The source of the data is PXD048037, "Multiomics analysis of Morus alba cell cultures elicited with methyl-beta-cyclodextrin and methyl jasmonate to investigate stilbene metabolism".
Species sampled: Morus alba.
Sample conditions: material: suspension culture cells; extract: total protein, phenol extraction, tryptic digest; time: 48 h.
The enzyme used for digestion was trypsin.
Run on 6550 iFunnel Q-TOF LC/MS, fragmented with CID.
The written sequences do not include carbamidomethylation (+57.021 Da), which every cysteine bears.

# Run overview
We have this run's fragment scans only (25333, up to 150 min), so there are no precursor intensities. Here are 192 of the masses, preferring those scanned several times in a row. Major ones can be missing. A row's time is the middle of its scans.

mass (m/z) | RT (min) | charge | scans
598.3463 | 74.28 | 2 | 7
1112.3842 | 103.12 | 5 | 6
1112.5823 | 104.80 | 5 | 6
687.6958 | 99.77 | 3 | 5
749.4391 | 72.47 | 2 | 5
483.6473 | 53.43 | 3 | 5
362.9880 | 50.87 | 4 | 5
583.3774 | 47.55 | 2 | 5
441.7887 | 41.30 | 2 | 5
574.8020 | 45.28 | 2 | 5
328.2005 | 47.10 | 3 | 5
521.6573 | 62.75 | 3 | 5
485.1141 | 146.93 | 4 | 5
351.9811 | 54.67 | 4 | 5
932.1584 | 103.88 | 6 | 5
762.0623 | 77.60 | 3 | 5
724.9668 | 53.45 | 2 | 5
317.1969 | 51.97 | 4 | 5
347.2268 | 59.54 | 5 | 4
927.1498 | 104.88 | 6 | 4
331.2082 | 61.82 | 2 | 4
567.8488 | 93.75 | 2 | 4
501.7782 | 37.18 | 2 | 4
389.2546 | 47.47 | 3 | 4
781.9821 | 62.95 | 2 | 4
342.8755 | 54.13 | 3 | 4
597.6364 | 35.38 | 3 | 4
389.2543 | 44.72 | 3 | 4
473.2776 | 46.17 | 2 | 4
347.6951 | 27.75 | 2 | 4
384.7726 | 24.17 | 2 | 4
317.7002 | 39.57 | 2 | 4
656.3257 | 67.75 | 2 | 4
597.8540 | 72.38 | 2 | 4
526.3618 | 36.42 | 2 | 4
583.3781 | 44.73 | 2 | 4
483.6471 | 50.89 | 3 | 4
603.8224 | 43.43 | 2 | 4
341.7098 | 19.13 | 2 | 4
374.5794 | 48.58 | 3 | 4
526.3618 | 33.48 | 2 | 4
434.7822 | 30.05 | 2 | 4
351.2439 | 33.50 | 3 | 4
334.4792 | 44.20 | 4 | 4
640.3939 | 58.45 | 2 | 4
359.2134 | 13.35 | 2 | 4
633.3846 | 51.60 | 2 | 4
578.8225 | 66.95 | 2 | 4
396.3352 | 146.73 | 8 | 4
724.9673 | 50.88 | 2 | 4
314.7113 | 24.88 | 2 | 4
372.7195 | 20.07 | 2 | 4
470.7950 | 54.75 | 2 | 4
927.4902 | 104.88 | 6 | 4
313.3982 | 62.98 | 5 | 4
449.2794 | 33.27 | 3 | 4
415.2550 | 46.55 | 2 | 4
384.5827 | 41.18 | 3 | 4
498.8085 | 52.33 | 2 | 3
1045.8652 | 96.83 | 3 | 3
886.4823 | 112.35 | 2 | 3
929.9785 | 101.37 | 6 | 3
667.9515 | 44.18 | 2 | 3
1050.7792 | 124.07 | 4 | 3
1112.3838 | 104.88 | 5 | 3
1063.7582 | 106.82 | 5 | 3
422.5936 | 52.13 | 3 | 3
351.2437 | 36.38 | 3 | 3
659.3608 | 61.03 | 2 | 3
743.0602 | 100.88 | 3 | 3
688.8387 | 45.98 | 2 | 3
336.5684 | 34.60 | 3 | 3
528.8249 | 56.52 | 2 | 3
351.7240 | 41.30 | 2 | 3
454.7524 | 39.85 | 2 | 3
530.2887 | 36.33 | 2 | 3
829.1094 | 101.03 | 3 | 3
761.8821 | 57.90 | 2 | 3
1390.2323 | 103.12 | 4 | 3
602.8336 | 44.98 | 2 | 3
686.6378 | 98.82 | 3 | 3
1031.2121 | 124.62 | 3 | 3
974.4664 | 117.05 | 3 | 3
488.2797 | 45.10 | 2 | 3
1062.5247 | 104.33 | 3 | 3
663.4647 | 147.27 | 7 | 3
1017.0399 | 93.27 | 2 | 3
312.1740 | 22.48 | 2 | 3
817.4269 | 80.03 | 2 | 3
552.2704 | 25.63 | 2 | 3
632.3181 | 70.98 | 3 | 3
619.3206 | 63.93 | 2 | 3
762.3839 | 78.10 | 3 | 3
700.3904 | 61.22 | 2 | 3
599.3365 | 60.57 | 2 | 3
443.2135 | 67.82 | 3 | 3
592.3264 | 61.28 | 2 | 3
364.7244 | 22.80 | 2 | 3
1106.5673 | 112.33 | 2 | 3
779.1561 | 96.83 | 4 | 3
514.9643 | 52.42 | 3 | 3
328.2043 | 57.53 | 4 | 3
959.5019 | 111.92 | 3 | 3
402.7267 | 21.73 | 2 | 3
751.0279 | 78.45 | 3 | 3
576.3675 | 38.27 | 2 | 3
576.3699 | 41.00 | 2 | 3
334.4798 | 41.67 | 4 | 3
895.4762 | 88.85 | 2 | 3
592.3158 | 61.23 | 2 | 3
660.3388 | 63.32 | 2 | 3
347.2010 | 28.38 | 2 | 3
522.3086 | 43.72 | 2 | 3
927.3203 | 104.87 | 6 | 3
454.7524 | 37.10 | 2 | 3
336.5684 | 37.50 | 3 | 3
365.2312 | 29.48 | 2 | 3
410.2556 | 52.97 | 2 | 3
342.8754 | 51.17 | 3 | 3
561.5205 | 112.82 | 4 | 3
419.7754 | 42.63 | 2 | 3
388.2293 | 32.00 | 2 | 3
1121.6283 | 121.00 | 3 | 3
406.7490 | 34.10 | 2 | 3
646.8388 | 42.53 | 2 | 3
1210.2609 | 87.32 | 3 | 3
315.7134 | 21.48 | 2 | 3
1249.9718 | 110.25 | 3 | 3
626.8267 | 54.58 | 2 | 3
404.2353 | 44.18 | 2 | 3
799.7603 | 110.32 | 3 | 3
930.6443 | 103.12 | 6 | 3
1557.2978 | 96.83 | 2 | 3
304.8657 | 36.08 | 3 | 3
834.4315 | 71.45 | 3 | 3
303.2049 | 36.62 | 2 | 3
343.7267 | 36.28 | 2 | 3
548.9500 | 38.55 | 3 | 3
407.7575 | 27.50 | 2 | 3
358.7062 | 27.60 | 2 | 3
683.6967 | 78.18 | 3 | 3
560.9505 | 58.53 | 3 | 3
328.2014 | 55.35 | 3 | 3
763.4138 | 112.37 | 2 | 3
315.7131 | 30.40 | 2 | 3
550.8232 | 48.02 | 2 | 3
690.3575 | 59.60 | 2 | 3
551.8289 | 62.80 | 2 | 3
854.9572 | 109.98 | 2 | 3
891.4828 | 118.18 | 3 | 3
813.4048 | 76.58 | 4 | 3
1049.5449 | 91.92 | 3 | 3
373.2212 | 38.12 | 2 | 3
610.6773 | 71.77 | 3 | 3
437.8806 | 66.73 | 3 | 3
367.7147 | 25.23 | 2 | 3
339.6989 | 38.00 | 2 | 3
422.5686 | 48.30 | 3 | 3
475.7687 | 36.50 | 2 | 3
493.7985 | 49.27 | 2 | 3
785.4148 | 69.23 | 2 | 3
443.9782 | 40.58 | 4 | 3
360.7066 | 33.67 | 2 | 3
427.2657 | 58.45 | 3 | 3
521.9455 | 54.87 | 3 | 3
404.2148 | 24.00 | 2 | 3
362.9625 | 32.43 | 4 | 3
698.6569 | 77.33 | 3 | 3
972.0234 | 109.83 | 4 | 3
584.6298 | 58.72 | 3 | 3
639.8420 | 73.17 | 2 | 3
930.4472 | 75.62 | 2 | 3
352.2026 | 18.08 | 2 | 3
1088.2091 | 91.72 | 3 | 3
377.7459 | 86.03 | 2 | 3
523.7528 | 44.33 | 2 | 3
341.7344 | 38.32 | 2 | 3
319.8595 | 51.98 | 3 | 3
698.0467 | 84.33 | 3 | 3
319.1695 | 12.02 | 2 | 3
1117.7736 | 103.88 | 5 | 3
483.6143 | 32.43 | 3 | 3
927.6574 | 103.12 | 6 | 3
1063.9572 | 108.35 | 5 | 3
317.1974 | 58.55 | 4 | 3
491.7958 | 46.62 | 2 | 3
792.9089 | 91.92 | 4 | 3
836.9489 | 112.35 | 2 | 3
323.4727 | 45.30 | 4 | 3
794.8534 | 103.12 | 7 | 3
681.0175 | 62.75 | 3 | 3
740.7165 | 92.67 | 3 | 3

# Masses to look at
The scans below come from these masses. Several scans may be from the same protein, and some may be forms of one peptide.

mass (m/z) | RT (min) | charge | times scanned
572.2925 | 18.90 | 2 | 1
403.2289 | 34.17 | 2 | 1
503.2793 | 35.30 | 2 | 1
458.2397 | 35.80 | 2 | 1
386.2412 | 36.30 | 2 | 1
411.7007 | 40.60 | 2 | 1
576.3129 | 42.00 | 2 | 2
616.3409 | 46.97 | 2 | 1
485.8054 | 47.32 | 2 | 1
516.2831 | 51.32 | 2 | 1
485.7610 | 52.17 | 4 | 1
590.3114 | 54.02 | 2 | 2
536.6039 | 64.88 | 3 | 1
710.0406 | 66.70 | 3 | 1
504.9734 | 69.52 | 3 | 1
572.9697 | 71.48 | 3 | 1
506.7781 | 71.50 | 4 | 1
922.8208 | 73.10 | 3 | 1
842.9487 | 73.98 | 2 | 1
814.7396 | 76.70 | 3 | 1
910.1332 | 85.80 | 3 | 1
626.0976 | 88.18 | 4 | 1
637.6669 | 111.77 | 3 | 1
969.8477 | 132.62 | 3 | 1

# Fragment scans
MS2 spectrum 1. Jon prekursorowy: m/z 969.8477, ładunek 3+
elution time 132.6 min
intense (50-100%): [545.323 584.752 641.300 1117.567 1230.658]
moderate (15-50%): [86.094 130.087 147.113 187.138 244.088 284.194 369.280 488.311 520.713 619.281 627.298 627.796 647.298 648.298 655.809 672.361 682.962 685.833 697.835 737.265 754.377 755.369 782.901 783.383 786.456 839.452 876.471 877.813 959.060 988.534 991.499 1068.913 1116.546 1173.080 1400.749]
Assigned peaks: y1 +K = 147.113 | y4 +DLL = 488.311 | y5 +G = 545.323 | y7 +QI = 786.456 | y9 +DS = 988.534 | y10 +E = 1117.567 | y11 +L = 1230.658 | y12²⁺ +L = 672.361 | y13 +G = 1400.749 | b11²⁺ = 584.752 | b12²⁺ +L = 641.300 | b13²⁺ +I = 697.835 | b14²⁺ +L = 754.377 | b15²⁺ +G = 782.901 | y1-NH3 = 130.087 | b21-H2O²⁺ = 1116.546 | b22-H2O²⁺ = 1173.080 | int(LAV) = 284.194 | imm L/I = 86.094
Sequence: ACGDTHLAVDQLILGLLEDSQIGDLLK
How sure: 0.90
Also possible: none

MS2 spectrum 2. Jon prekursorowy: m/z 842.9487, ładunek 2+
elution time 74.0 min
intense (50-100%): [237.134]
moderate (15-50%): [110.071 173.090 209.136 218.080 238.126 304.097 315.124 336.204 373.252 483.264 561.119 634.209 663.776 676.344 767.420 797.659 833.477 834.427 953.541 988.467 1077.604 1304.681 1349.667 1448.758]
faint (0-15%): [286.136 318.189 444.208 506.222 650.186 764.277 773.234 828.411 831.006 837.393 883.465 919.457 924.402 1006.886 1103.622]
Assigned peaks: y3 +VVR = 373.252 | y6 +GMD = 676.344 | y13 = 1448.758 | b2 +HV = 237.134 | b3 +V = 336.204 | b7 = 767.420 | b3-H2O = 318.189 | a2 = 209.136 | p-NH3²⁺ = 834.427 | int(GMD) = 304.097 | imm H = 110.071
Sequence: HVVFGQVLEGMDVVR
How sure: 0.90
Also possible: none

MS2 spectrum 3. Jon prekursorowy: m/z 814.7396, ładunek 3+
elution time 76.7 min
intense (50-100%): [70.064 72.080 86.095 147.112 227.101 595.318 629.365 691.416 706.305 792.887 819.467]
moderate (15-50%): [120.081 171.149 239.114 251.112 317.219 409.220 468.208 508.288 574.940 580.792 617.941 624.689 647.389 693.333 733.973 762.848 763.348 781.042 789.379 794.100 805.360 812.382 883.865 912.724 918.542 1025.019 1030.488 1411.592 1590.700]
Assigned peaks: y1 +K = 147.112 | y3 +AV = 317.219 | y7 = 691.416 | y8 +Q = 819.467 | y9 +V = 918.542 | y12²⁺ +PEI = 629.365 | b13 = 1411.592 | b13²⁺ = 706.305 | b14²⁺ +I = 762.848 | b15²⁺ +V = 812.382 | a2 = 171.149 | int(PE) = 227.101 | imm P = 70.064 | imm V = 72.080 | imm L/I = 86.095 | imm F = 120.081 | b14²⁺ iso1 = 763.348
Sequence: VVGLHMCGEDSPEIVQGFAVAVK
How sure: 0.90
Also possible: none

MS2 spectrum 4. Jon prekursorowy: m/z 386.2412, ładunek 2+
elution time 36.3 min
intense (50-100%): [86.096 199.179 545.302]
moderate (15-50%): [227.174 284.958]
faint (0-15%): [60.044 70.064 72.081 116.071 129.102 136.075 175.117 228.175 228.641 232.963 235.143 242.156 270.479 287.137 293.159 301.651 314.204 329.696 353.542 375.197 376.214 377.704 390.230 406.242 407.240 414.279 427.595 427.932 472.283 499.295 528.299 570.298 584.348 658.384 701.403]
Assigned peaks: y1 +R = 175.117 | y3 +AE = 375.197 | y5 +GL = 545.302 | y6 +I = 658.384 | y6²⁺ = 329.696 | b2 +LI = 227.174 | y2-NH3 = 287.137 | a2 = 199.179 | imm L/I = 86.096
Sequence: LIGLAER
How sure: 0.90
Also possible: none

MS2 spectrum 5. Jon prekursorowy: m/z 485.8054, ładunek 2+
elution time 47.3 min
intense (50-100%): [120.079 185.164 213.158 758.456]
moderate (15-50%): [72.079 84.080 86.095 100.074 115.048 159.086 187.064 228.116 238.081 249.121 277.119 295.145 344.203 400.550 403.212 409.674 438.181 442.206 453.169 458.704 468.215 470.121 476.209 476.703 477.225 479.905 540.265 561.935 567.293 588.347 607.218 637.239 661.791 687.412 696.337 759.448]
Assigned peaks: y5 = 588.347 | y6 +V = 687.412 | y7 +A = 758.456 | b2 +LV = 213.158 | a2 = 185.164 | imm V = 72.079 | imm L/I = 86.095
Sequence: LVAVSNVIR
How sure: 0.90
Also possible: none

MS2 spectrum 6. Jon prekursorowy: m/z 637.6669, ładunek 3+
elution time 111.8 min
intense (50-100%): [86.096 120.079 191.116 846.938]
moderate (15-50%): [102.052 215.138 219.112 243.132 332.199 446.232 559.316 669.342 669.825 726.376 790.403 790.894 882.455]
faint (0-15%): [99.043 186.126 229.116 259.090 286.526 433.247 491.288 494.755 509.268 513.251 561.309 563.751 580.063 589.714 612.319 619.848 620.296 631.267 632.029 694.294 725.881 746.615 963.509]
Assigned peaks: y4 = 446.232 | y5 +I = 559.316 | y12²⁺ = 669.342 | y13²⁺ +I = 725.881 | y14²⁺ +E = 790.403 | y15²⁺ +L = 846.938 | y16²⁺ +A = 882.455 | b2 +FA = 219.112 | b3 +L = 332.199 | a2 = 191.116 | int(IT) = 215.138 | int(LE) = 243.132 | imm L/I = 86.096 | imm F = 120.079
Sequence: FALEIVEAITNEIGVDR with a sodium ion in place of a proton (+21.982 Da); the site is not settled
How sure: 0.40
Also possible: none of these (prob. 0.60)

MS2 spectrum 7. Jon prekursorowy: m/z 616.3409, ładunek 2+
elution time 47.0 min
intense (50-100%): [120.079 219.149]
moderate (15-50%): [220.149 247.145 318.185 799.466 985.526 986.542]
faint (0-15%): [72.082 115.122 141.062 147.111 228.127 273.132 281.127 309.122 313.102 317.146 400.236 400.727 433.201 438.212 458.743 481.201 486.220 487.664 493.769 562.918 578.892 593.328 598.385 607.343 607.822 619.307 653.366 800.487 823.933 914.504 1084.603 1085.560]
Assigned peaks: nothing assigned
Sequence: unknown

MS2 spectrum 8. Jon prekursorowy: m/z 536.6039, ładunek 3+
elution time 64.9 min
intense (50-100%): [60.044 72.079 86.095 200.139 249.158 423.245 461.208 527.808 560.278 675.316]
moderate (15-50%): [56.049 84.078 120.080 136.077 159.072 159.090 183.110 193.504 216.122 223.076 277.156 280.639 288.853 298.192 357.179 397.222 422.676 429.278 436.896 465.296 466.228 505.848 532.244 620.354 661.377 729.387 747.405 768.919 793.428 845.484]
Assigned peaks: y4 = 461.208 | y5 +V = 560.278 | y5²⁺ = 280.639 | y6 +D = 675.316 | b2 +IY = 277.156 | b7 = 747.405 | y7-NH3²⁺ = 422.676 | b7-H2O = 729.387 | a2 = 249.158 | imm S = 60.044 | imm V = 72.079 | imm L/I = 86.095 | imm Y = 136.077 | imm W = 159.090
Sequence: IYVGNLSWDVDNGR
How sure: 0.90
Also possible: none

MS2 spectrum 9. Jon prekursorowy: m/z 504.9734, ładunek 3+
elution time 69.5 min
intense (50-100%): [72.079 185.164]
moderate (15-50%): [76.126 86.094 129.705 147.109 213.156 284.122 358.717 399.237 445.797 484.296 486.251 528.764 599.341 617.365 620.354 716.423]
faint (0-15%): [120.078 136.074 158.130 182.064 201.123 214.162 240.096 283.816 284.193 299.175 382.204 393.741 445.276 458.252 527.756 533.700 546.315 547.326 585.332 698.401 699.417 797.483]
Assigned peaks: y5 = 445.276 | y6 +T = 546.315 | y7 +A = 617.365 | y8 +V = 716.423 | y8²⁺ = 358.717 | b2 +LV = 213.156 | b6 = 599.341 | b7 +V = 698.401 | b8 +V = 797.483 | y2-NH3 = 201.123 | y8-NH3 = 699.417 | y13-H2O²⁺ = 585.332 | a2 = 185.164 | imm V = 72.079 | imm L/I = 86.094
Sequence: LVLADSVVVATGAVAK
How sure: 0.90
Also possible: none

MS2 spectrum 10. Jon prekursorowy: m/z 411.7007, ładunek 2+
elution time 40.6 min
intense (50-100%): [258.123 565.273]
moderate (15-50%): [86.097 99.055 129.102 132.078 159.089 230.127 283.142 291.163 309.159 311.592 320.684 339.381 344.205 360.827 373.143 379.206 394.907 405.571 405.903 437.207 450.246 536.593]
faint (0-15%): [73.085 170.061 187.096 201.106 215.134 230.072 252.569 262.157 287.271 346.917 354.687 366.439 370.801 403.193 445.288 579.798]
Assigned peaks: y3 +FGR = 379.206 | y4 +A = 450.246 | y5 +D = 565.273 | y5²⁺ = 283.142 | b2 +AW = 258.123 | b3 +D = 373.143 | a2 = 230.127 | imm W = 159.089
Sequence: AWDAFGR
How sure: 0.85
Also possible: none of these (prob. 0.15)

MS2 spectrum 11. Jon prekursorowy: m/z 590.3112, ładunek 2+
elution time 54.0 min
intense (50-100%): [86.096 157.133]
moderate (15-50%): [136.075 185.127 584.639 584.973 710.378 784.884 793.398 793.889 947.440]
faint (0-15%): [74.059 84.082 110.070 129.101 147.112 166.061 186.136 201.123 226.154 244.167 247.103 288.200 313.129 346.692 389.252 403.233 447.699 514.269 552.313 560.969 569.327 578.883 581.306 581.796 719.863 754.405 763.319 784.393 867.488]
Assigned peaks: y1 +K = 147.112 | y2 +P = 244.167 | y5 +PDL = 569.327 | y7 +AN = 754.405 | y8 +L = 867.488 | b1 +(+27.99)-H = 166.061 | b2 +F = 313.129 | y1-H2O = 129.101 | y2-H2O = 226.154 | p-H2O²⁺ = 581.306 | p-NH3²⁺ = 581.796 | imm K-NH3 = 84.082 | imm L/I = 86.096 | imm H = 110.070
Sequence: (+27.99)-HFLANPDLPK
How sure: 0.75
Also possible: none of these (prob. 0.25)

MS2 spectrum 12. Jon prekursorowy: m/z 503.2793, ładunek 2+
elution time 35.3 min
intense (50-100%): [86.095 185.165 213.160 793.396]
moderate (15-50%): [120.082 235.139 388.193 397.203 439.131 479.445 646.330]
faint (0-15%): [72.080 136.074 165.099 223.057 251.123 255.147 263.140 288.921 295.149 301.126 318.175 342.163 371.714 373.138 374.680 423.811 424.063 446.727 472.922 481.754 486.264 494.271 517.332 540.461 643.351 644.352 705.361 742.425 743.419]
Assigned peaks: y6 = 646.330 | y7 +F = 793.396 | y7²⁺ = 397.203 | b2 +LV = 213.160 | y7-H2O²⁺ = 388.193 | a2 = 185.165 | p-H2O²⁺ = 494.271 | imm V = 72.080 | imm L/I = 86.095 | imm F = 120.082
Sequence: LVFGSNVNR
How sure: 0.90
Also possible: none

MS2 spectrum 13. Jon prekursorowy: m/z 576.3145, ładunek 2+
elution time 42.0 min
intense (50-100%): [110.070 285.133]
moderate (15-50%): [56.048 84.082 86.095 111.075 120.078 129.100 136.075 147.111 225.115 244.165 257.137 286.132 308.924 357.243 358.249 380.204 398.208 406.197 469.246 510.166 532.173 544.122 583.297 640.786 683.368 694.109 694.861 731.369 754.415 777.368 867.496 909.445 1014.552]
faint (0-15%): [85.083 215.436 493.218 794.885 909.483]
Assigned peaks: y1 +K = 147.111 | y2 +P = 244.165 | y3 +L = 357.243 | y6 +NPD = 683.368 | y7 +A = 754.415 | y8 +L = 867.496 | y9 +F = 1014.552 | b2 +HF = 285.133 | b4 +LA = 469.246 | b5 +N = 583.297 | y1-H2O = 129.100 | b3-H2O = 380.204 | b7-H2O = 777.368 | a2 = 257.137 | imm L/I = 86.095 | imm H = 110.070 | imm F = 120.078
Sequence: HFLANPDLPK
How sure: 0.99
Also possible: none

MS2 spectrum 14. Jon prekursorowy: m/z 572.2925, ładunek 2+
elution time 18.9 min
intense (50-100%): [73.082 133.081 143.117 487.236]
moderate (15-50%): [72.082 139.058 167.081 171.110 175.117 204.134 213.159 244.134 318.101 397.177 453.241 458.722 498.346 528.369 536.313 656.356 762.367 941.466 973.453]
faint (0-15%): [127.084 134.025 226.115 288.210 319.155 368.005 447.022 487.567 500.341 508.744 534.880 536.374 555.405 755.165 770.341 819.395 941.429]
Assigned peaks: y2 +GK = 204.134 | y3 +D = 319.155 | y7 = 762.367 | y8 +G = 819.395 | y9²⁺ +P = 458.722 | y10 +G = 973.453 | y10²⁺ = 487.236 | b2 +AV = 171.110 | b6 = 453.241 | a2 = 143.117 | int(PGA) = 226.115 | imm V = 72.082
Sequence: AVGPGATDRDGK
How sure: 0.99
Also possible: none

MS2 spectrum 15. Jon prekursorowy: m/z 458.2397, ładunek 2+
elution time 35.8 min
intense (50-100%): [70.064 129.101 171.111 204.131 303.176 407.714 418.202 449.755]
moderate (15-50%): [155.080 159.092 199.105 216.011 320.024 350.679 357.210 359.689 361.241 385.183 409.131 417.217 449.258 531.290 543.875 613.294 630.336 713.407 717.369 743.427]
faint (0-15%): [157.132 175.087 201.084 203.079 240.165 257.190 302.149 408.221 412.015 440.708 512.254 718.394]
Assigned peaks: y2 +QR = 303.176 | y3 +D = 418.202 | y4 +L = 531.290 | y5 +W = 717.369 | y6²⁺ +P = 407.714 | b2 +TP = 199.105 | b3 +W = 385.183 | b5 +LD = 613.294 | y5-NH3²⁺ = 350.679 | a2 = 171.111 | imm P = 70.064 | imm W = 159.092
Sequence: TPWLDQR
How sure: 0.95
Also possible: none

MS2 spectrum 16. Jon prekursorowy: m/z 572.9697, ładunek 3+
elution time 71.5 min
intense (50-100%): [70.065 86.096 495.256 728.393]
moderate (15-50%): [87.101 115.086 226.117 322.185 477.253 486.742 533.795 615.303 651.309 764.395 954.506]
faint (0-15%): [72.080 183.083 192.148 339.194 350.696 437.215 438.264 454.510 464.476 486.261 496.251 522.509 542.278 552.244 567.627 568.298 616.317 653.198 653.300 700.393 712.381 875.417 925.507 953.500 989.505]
Assigned peaks: y2 +FR = 322.185 | y3 +D = 437.215 | y4 +N(+0.98) = 552.244 | y5 +V = 651.309 | y6 +I = 764.395 | y8 +PQ = 989.505 | y8²⁺ = 495.256 | y10²⁺ +EI = 616.317 | b4 = 486.261 | b5 +E = 615.303 | b6 +I = 728.393 | b8 +PQ = 953.500 | b8²⁺ = 477.253 | b9²⁺ +I = 533.795 | y7-NH3 = 875.417 | y8-NH3²⁺ = 486.742 | a6 = 700.393 | a8 = 925.507 | int(PQ) = 226.117 | imm P = 70.065 | imm V = 72.080 | imm L/I = 86.096
Sequence: LRTDEIPQIVN(+0.98)DFR
How sure: 0.99
Also possible: none

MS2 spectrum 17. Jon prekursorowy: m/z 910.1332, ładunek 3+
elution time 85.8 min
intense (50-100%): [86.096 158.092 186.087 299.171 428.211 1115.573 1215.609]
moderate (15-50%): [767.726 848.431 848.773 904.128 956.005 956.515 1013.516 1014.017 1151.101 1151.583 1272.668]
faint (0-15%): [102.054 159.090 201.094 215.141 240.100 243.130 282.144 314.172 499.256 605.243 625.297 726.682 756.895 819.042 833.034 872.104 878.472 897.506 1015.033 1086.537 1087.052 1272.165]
Assigned peaks: y13²⁺ = 756.895 | y17²⁺ = 956.005 | y18²⁺ +D = 1013.516 | y19²⁺ +F = 1087.052 | y20²⁺ +G = 1115.573 | y21²⁺ +A = 1151.101 | y22²⁺ +E = 1215.609 | y23²⁺ +I = 1272.165 | y23³⁺ = 848.431 | b2 +NA = 186.087 | b3 +I = 299.171 | b4 +E = 428.211 | b5 +A = 499.256 | b3-NH3 = 282.144 | a2 = 158.092 | p-H2O³⁺ = 904.128 | int(AIE) = 314.172 | imm L/I = 86.096 | imm E = 102.054 | y23³⁺ iso1 = 848.773 | y17²⁺ iso1 = 956.515 | y18²⁺ iso1 = 1014.017 | y23²⁺ iso1 = 1272.668
Sequence: NAIEAGFDGVEIHAAHGYLIDQFLK
How sure: 0.90
Also possible: none

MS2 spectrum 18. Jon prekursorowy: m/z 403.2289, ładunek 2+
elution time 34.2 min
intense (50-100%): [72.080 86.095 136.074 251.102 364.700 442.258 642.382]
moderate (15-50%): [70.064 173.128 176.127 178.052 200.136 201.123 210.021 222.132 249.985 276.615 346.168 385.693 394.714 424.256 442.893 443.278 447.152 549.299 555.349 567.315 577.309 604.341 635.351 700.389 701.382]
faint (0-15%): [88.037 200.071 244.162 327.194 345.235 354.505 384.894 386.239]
Assigned peaks: y2 +PK = 244.162 | y5 +IPT = 555.349 | y6 +S = 642.382 | b2 +YS = 251.102 | y4-H2O = 424.256 | p-NH3²⁺ = 394.714 | int(SI-CO) = 173.128 | int(SI) = 201.123 | imm P = 70.064 | imm L/I = 86.095 | imm Y = 136.074
Sequence: YSIPTPK
How sure: 0.95
Also possible: none

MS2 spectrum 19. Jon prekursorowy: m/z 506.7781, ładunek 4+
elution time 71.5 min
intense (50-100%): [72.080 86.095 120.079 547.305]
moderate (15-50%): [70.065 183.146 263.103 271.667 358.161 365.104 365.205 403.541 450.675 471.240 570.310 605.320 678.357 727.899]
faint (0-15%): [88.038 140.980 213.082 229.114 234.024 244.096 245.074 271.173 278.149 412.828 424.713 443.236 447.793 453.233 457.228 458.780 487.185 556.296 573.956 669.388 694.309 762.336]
Assigned peaks: y9²⁺ = 547.305 | y9³⁺ = 365.205 | y10³⁺ +D = 403.541 | y11²⁺ +F = 678.357 | y12²⁺ +V = 727.899 | b2 +LD = 229.114 | b3 +E = 358.161 | b4 +I = 471.240 | b5 +V = 570.310 | b6 +V = 669.388 | b4-H2O = 453.233 | int(DE) = 245.074 | int(FD) = 263.103 | int(DEIV) = 457.228 | imm P = 70.065 | imm V = 72.080 | imm L/I = 86.095 | imm D = 88.038 | imm F = 120.079
Sequence: LDEIVVFDPLSHDQLRK
How sure: 0.90
Also possible: none

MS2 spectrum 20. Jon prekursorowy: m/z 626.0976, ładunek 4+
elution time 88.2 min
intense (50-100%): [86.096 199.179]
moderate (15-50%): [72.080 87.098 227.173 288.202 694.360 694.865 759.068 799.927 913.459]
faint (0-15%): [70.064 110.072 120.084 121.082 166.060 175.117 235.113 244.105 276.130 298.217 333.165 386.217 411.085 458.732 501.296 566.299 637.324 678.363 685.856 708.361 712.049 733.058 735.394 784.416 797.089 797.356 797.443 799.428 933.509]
Assigned peaks: y1 +R = 175.117 | y2 +L = 288.202 | y4 +YD = 566.299 | y5 +A = 637.324 | y6 +A = 708.361 | y12²⁺ = 694.360 | y14²⁺ +PL = 799.428 | y20³⁺ = 735.394 | y21³⁺ +A = 759.068 | b2 +LL = 227.173 | b3 +A = 298.217 | b10²⁺ = 501.296 | y12-NH3²⁺ = 685.856 | a2 = 199.179 | imm P = 70.064 | imm V = 72.080 | imm L/I = 86.096 | imm H = 110.072 | imm L/I iso1 = 87.098 | y12²⁺ iso1 = 694.865 | y14²⁺ iso1 = 799.927
Sequence: LLAAVHAIDPLPHFNALAAYDLR
How sure: 0.90
Also possible: none

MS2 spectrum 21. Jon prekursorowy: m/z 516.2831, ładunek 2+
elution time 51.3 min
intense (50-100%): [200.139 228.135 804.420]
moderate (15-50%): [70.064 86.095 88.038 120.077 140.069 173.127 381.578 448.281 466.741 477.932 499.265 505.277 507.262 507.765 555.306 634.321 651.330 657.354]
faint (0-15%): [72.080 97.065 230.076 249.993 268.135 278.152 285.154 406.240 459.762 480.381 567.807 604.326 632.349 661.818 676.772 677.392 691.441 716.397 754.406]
Assigned peaks: y5 = 505.277 | y6 +E = 634.321 | y8 +GL = 804.420 | b2 +NL = 228.135 | b3 +G = 285.154 | a2 = 200.139 | p-NH3²⁺ = 507.765 | imm V = 72.080 | imm L/I = 86.095
Sequence: NLGLEAMGVK
How sure: 0.90
Also possible: none

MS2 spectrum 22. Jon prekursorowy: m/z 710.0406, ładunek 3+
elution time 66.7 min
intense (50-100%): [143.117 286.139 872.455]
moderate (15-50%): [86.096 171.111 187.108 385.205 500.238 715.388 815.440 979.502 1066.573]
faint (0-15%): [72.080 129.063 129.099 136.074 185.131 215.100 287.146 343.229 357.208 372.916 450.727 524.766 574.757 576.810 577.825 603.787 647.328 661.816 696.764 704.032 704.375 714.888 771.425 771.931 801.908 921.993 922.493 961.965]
Assigned peaks: y7 = 815.440 | y10²⁺ +SHI = 576.810 | y12²⁺ +YI = 714.888 | y13²⁺ +L = 771.425 | y15²⁺ +DS = 872.455 | y16²⁺ +V = 921.993 | y17²⁺ +D = 979.502 | b2 +GL = 171.111 | b3 +D = 286.139 | b4 +V = 385.205 | b5 +D = 500.238 | a2 = 143.117 | p-H2O³⁺ = 704.032 | p-NH3³⁺ = 704.375 | imm V = 72.080 | imm L/I = 86.096 | imm Y = 136.074 | y12²⁺ iso1 = 715.388 | y13²⁺ iso1 = 771.931 | y16²⁺ iso1 = 922.493
Sequence: GLDVDSLYISHIQVNQAQK
How sure: 0.90
Also possible: none

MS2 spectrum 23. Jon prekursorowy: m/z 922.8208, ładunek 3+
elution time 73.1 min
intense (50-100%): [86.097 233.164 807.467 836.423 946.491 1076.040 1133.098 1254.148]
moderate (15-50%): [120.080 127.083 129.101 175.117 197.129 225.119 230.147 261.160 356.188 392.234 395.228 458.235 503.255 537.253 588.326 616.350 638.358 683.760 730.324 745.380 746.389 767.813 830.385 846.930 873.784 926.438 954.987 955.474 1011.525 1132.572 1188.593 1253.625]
Assigned peaks: y1 +R = 175.117 | y9 = 946.491 | y11²⁺ +TK = 588.326 | y18²⁺ = 954.987 | y19²⁺ +L = 1011.525 | y20²⁺ +E = 1076.040 | y21²⁺ +L = 1132.572 | y24²⁺ +GGQ = 1253.625 | y25³⁺ +L = 873.784 | b2 +FL = 261.160 | b5 +GGQ = 503.255 | b6 +L = 616.350 | b7 +E = 745.380 | b9-H2O = 955.474 | a2 = 233.164 | int(TK) = 230.147 | int(LGGQ) = 356.188 | imm L/I = 86.097 | imm F = 120.080
Sequence: FLGGQLELDADGYIVTKPGTTQTSVR
How sure: 0.90
Also possible: none

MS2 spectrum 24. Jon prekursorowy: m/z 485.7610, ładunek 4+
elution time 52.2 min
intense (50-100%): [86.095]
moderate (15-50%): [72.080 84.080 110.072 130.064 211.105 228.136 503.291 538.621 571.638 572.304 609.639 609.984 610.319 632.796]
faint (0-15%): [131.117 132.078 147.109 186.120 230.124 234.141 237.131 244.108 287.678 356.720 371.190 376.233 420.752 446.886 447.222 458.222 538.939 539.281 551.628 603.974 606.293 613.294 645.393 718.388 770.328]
Assigned peaks: y1 +K = 147.109 | y4 +GWL = 503.291 | y11²⁺ = 632.796 | y14³⁺ +HLV = 538.621 | y15³⁺ +V = 571.638 | y16³⁺ +N = 609.639 | b2 +LN = 228.136 | b12³⁺ = 446.886 | b2-NH3 = 211.105 | int(VH) = 237.131 | int(GW) = 244.108 | imm V = 72.080 | imm K-NH3 = 84.080 | imm L/I = 86.095 | imm H = 110.072 | b12³⁺ iso1 = 447.222
Sequence: LNVHLVAHSHDDVGWLK
How sure: 0.90
Also possible: none

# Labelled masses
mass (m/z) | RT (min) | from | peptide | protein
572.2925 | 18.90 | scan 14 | AVGPGATDRDGK | Protein groES (W9R2W1)
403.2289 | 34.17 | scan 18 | YSIPTPK | Phosphate carrier protein (W9R8T3)
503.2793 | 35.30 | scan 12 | LVFGSNVNR | Ubiquitin fusion degradation protein 1-like protein (W9QMV4)
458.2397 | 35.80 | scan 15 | TPWLDQR | Peptidyl-prolyl cis-trans isomerase (W9QW97)
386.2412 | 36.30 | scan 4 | LIGLAER | Chaperone protein (W9RSC3)
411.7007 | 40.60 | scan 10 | AWDAFGR | 3-oxoacyl-[acyl-carrier-protein] reductase FabG (W9SM73)
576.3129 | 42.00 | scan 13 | HFLANPDLPK | Putative 12-oxophytodienoate reductase 11 (W9S0R4)
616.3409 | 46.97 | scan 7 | unlabelled | -
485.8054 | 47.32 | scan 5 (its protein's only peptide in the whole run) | LVAVSNVIR | Purple acid phosphatase (W9RMS7) (rests on one peptide)
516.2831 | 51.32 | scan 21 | NLGLEAMGVK | Glutathione reductase (A0A6G8IUB2)
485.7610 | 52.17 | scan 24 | LNVHLVAHSHDDVGWLK | a variant or close relative of Alpha-mannosidase (W9SCX2)
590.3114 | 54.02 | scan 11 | (+27.99)-HFLANPDLPK (uncertain) | Putative 12-oxophytodienoate reductase 11 (W9S0R4), if the peptide is right
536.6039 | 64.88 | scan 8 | IYVGNLSWDVDNGR | 31 kDa ribonucleoprotein (W9RV57)
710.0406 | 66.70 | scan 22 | GLDVDSLYISHIQVNQAQK | 60S ribosomal protein L17-2 (W9RMB6)
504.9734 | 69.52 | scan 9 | LVLADSVVVATGAVAK | Thioredoxin reductase 2 (W9RKP0)
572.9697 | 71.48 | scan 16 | LRTDEIPQIVN(+0.98)DFR | Putative 12-oxophytodienoate reductase 11 (W9S0R4) (or a close relative)
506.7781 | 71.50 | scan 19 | LDEIVVFDPLSHDQLRK | Chaperone protein (W9RSC3)
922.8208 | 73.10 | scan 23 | FLGGQLELDADGYIVTKPGTTQTSVR | Thioredoxin reductase 2 (W9RKP0)
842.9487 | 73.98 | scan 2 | HVVFGQVLEGMDVVR | Peptidyl-prolyl cis-trans isomerase (W9QW97)
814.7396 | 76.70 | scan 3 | VVGLHMCGEDSPEIVQGFAVAVK | Glutathione reductase (A0A6G8IUB2)
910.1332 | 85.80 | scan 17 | NAIEAGFDGVEIHAAHGYLIDQFLK | a variant or close relative of Putative 12-oxophytodienoate reductase 11 (W9S0R4)
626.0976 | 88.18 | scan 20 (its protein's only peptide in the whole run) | LLAAVHAIDPLPHFNALAAYDLR | SMP-30/Gluconolactonase/LRE-like region domain-containing protein (W9QIM4) (rests on one peptide)
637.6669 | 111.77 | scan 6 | FALEIVEAITNEIGVDR and a sodium ion in place of a proton (+21.982 Da), position not fixed by the fragments (only a guess) | Putative 12-oxophytodienoate reductase 11 (W9S0R4), if the peptide is right
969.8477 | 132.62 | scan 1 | ACGDTHLAVDQLILGLLEDSQIGDLLK | Chaperone protein (W9RSC3)

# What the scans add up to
- Scans 1, 4 and 19: 3 peptides of Chaperone protein (L484_004713, W9RSC3, Morus notabilis). These scans cover residues 103-129, 560-566 and 759-775 of its 911 residues.
- Scans 2 and 15: 2 peptides of Peptidyl-prolyl cis-trans isomerase (L484_017475, W9QW97, Morus notabilis). These scans cover residues 212-233 of its 261 residues.
- Scans 3 and 21: 2 peptides of Glutathione reductase (GR, A0A6G8IUB2, Morus alba). These scans cover residues 356-365 and 486-508 of its 558 residues.
- Scans 9 and 23: 2 peptides of Thioredoxin reductase 2 (L484_007054, W9RKP0, Morus notabilis). These scans cover residues 159-174 and 302-327 of its 372 residues.
- Scans 13, 16 and 17: 3 peptides of Putative 12-oxophytodienoate reductase 11 (L484_014299, W9S0R4, Morus notabilis) or of its close relatives. Scans 6 and 11 may belong here too.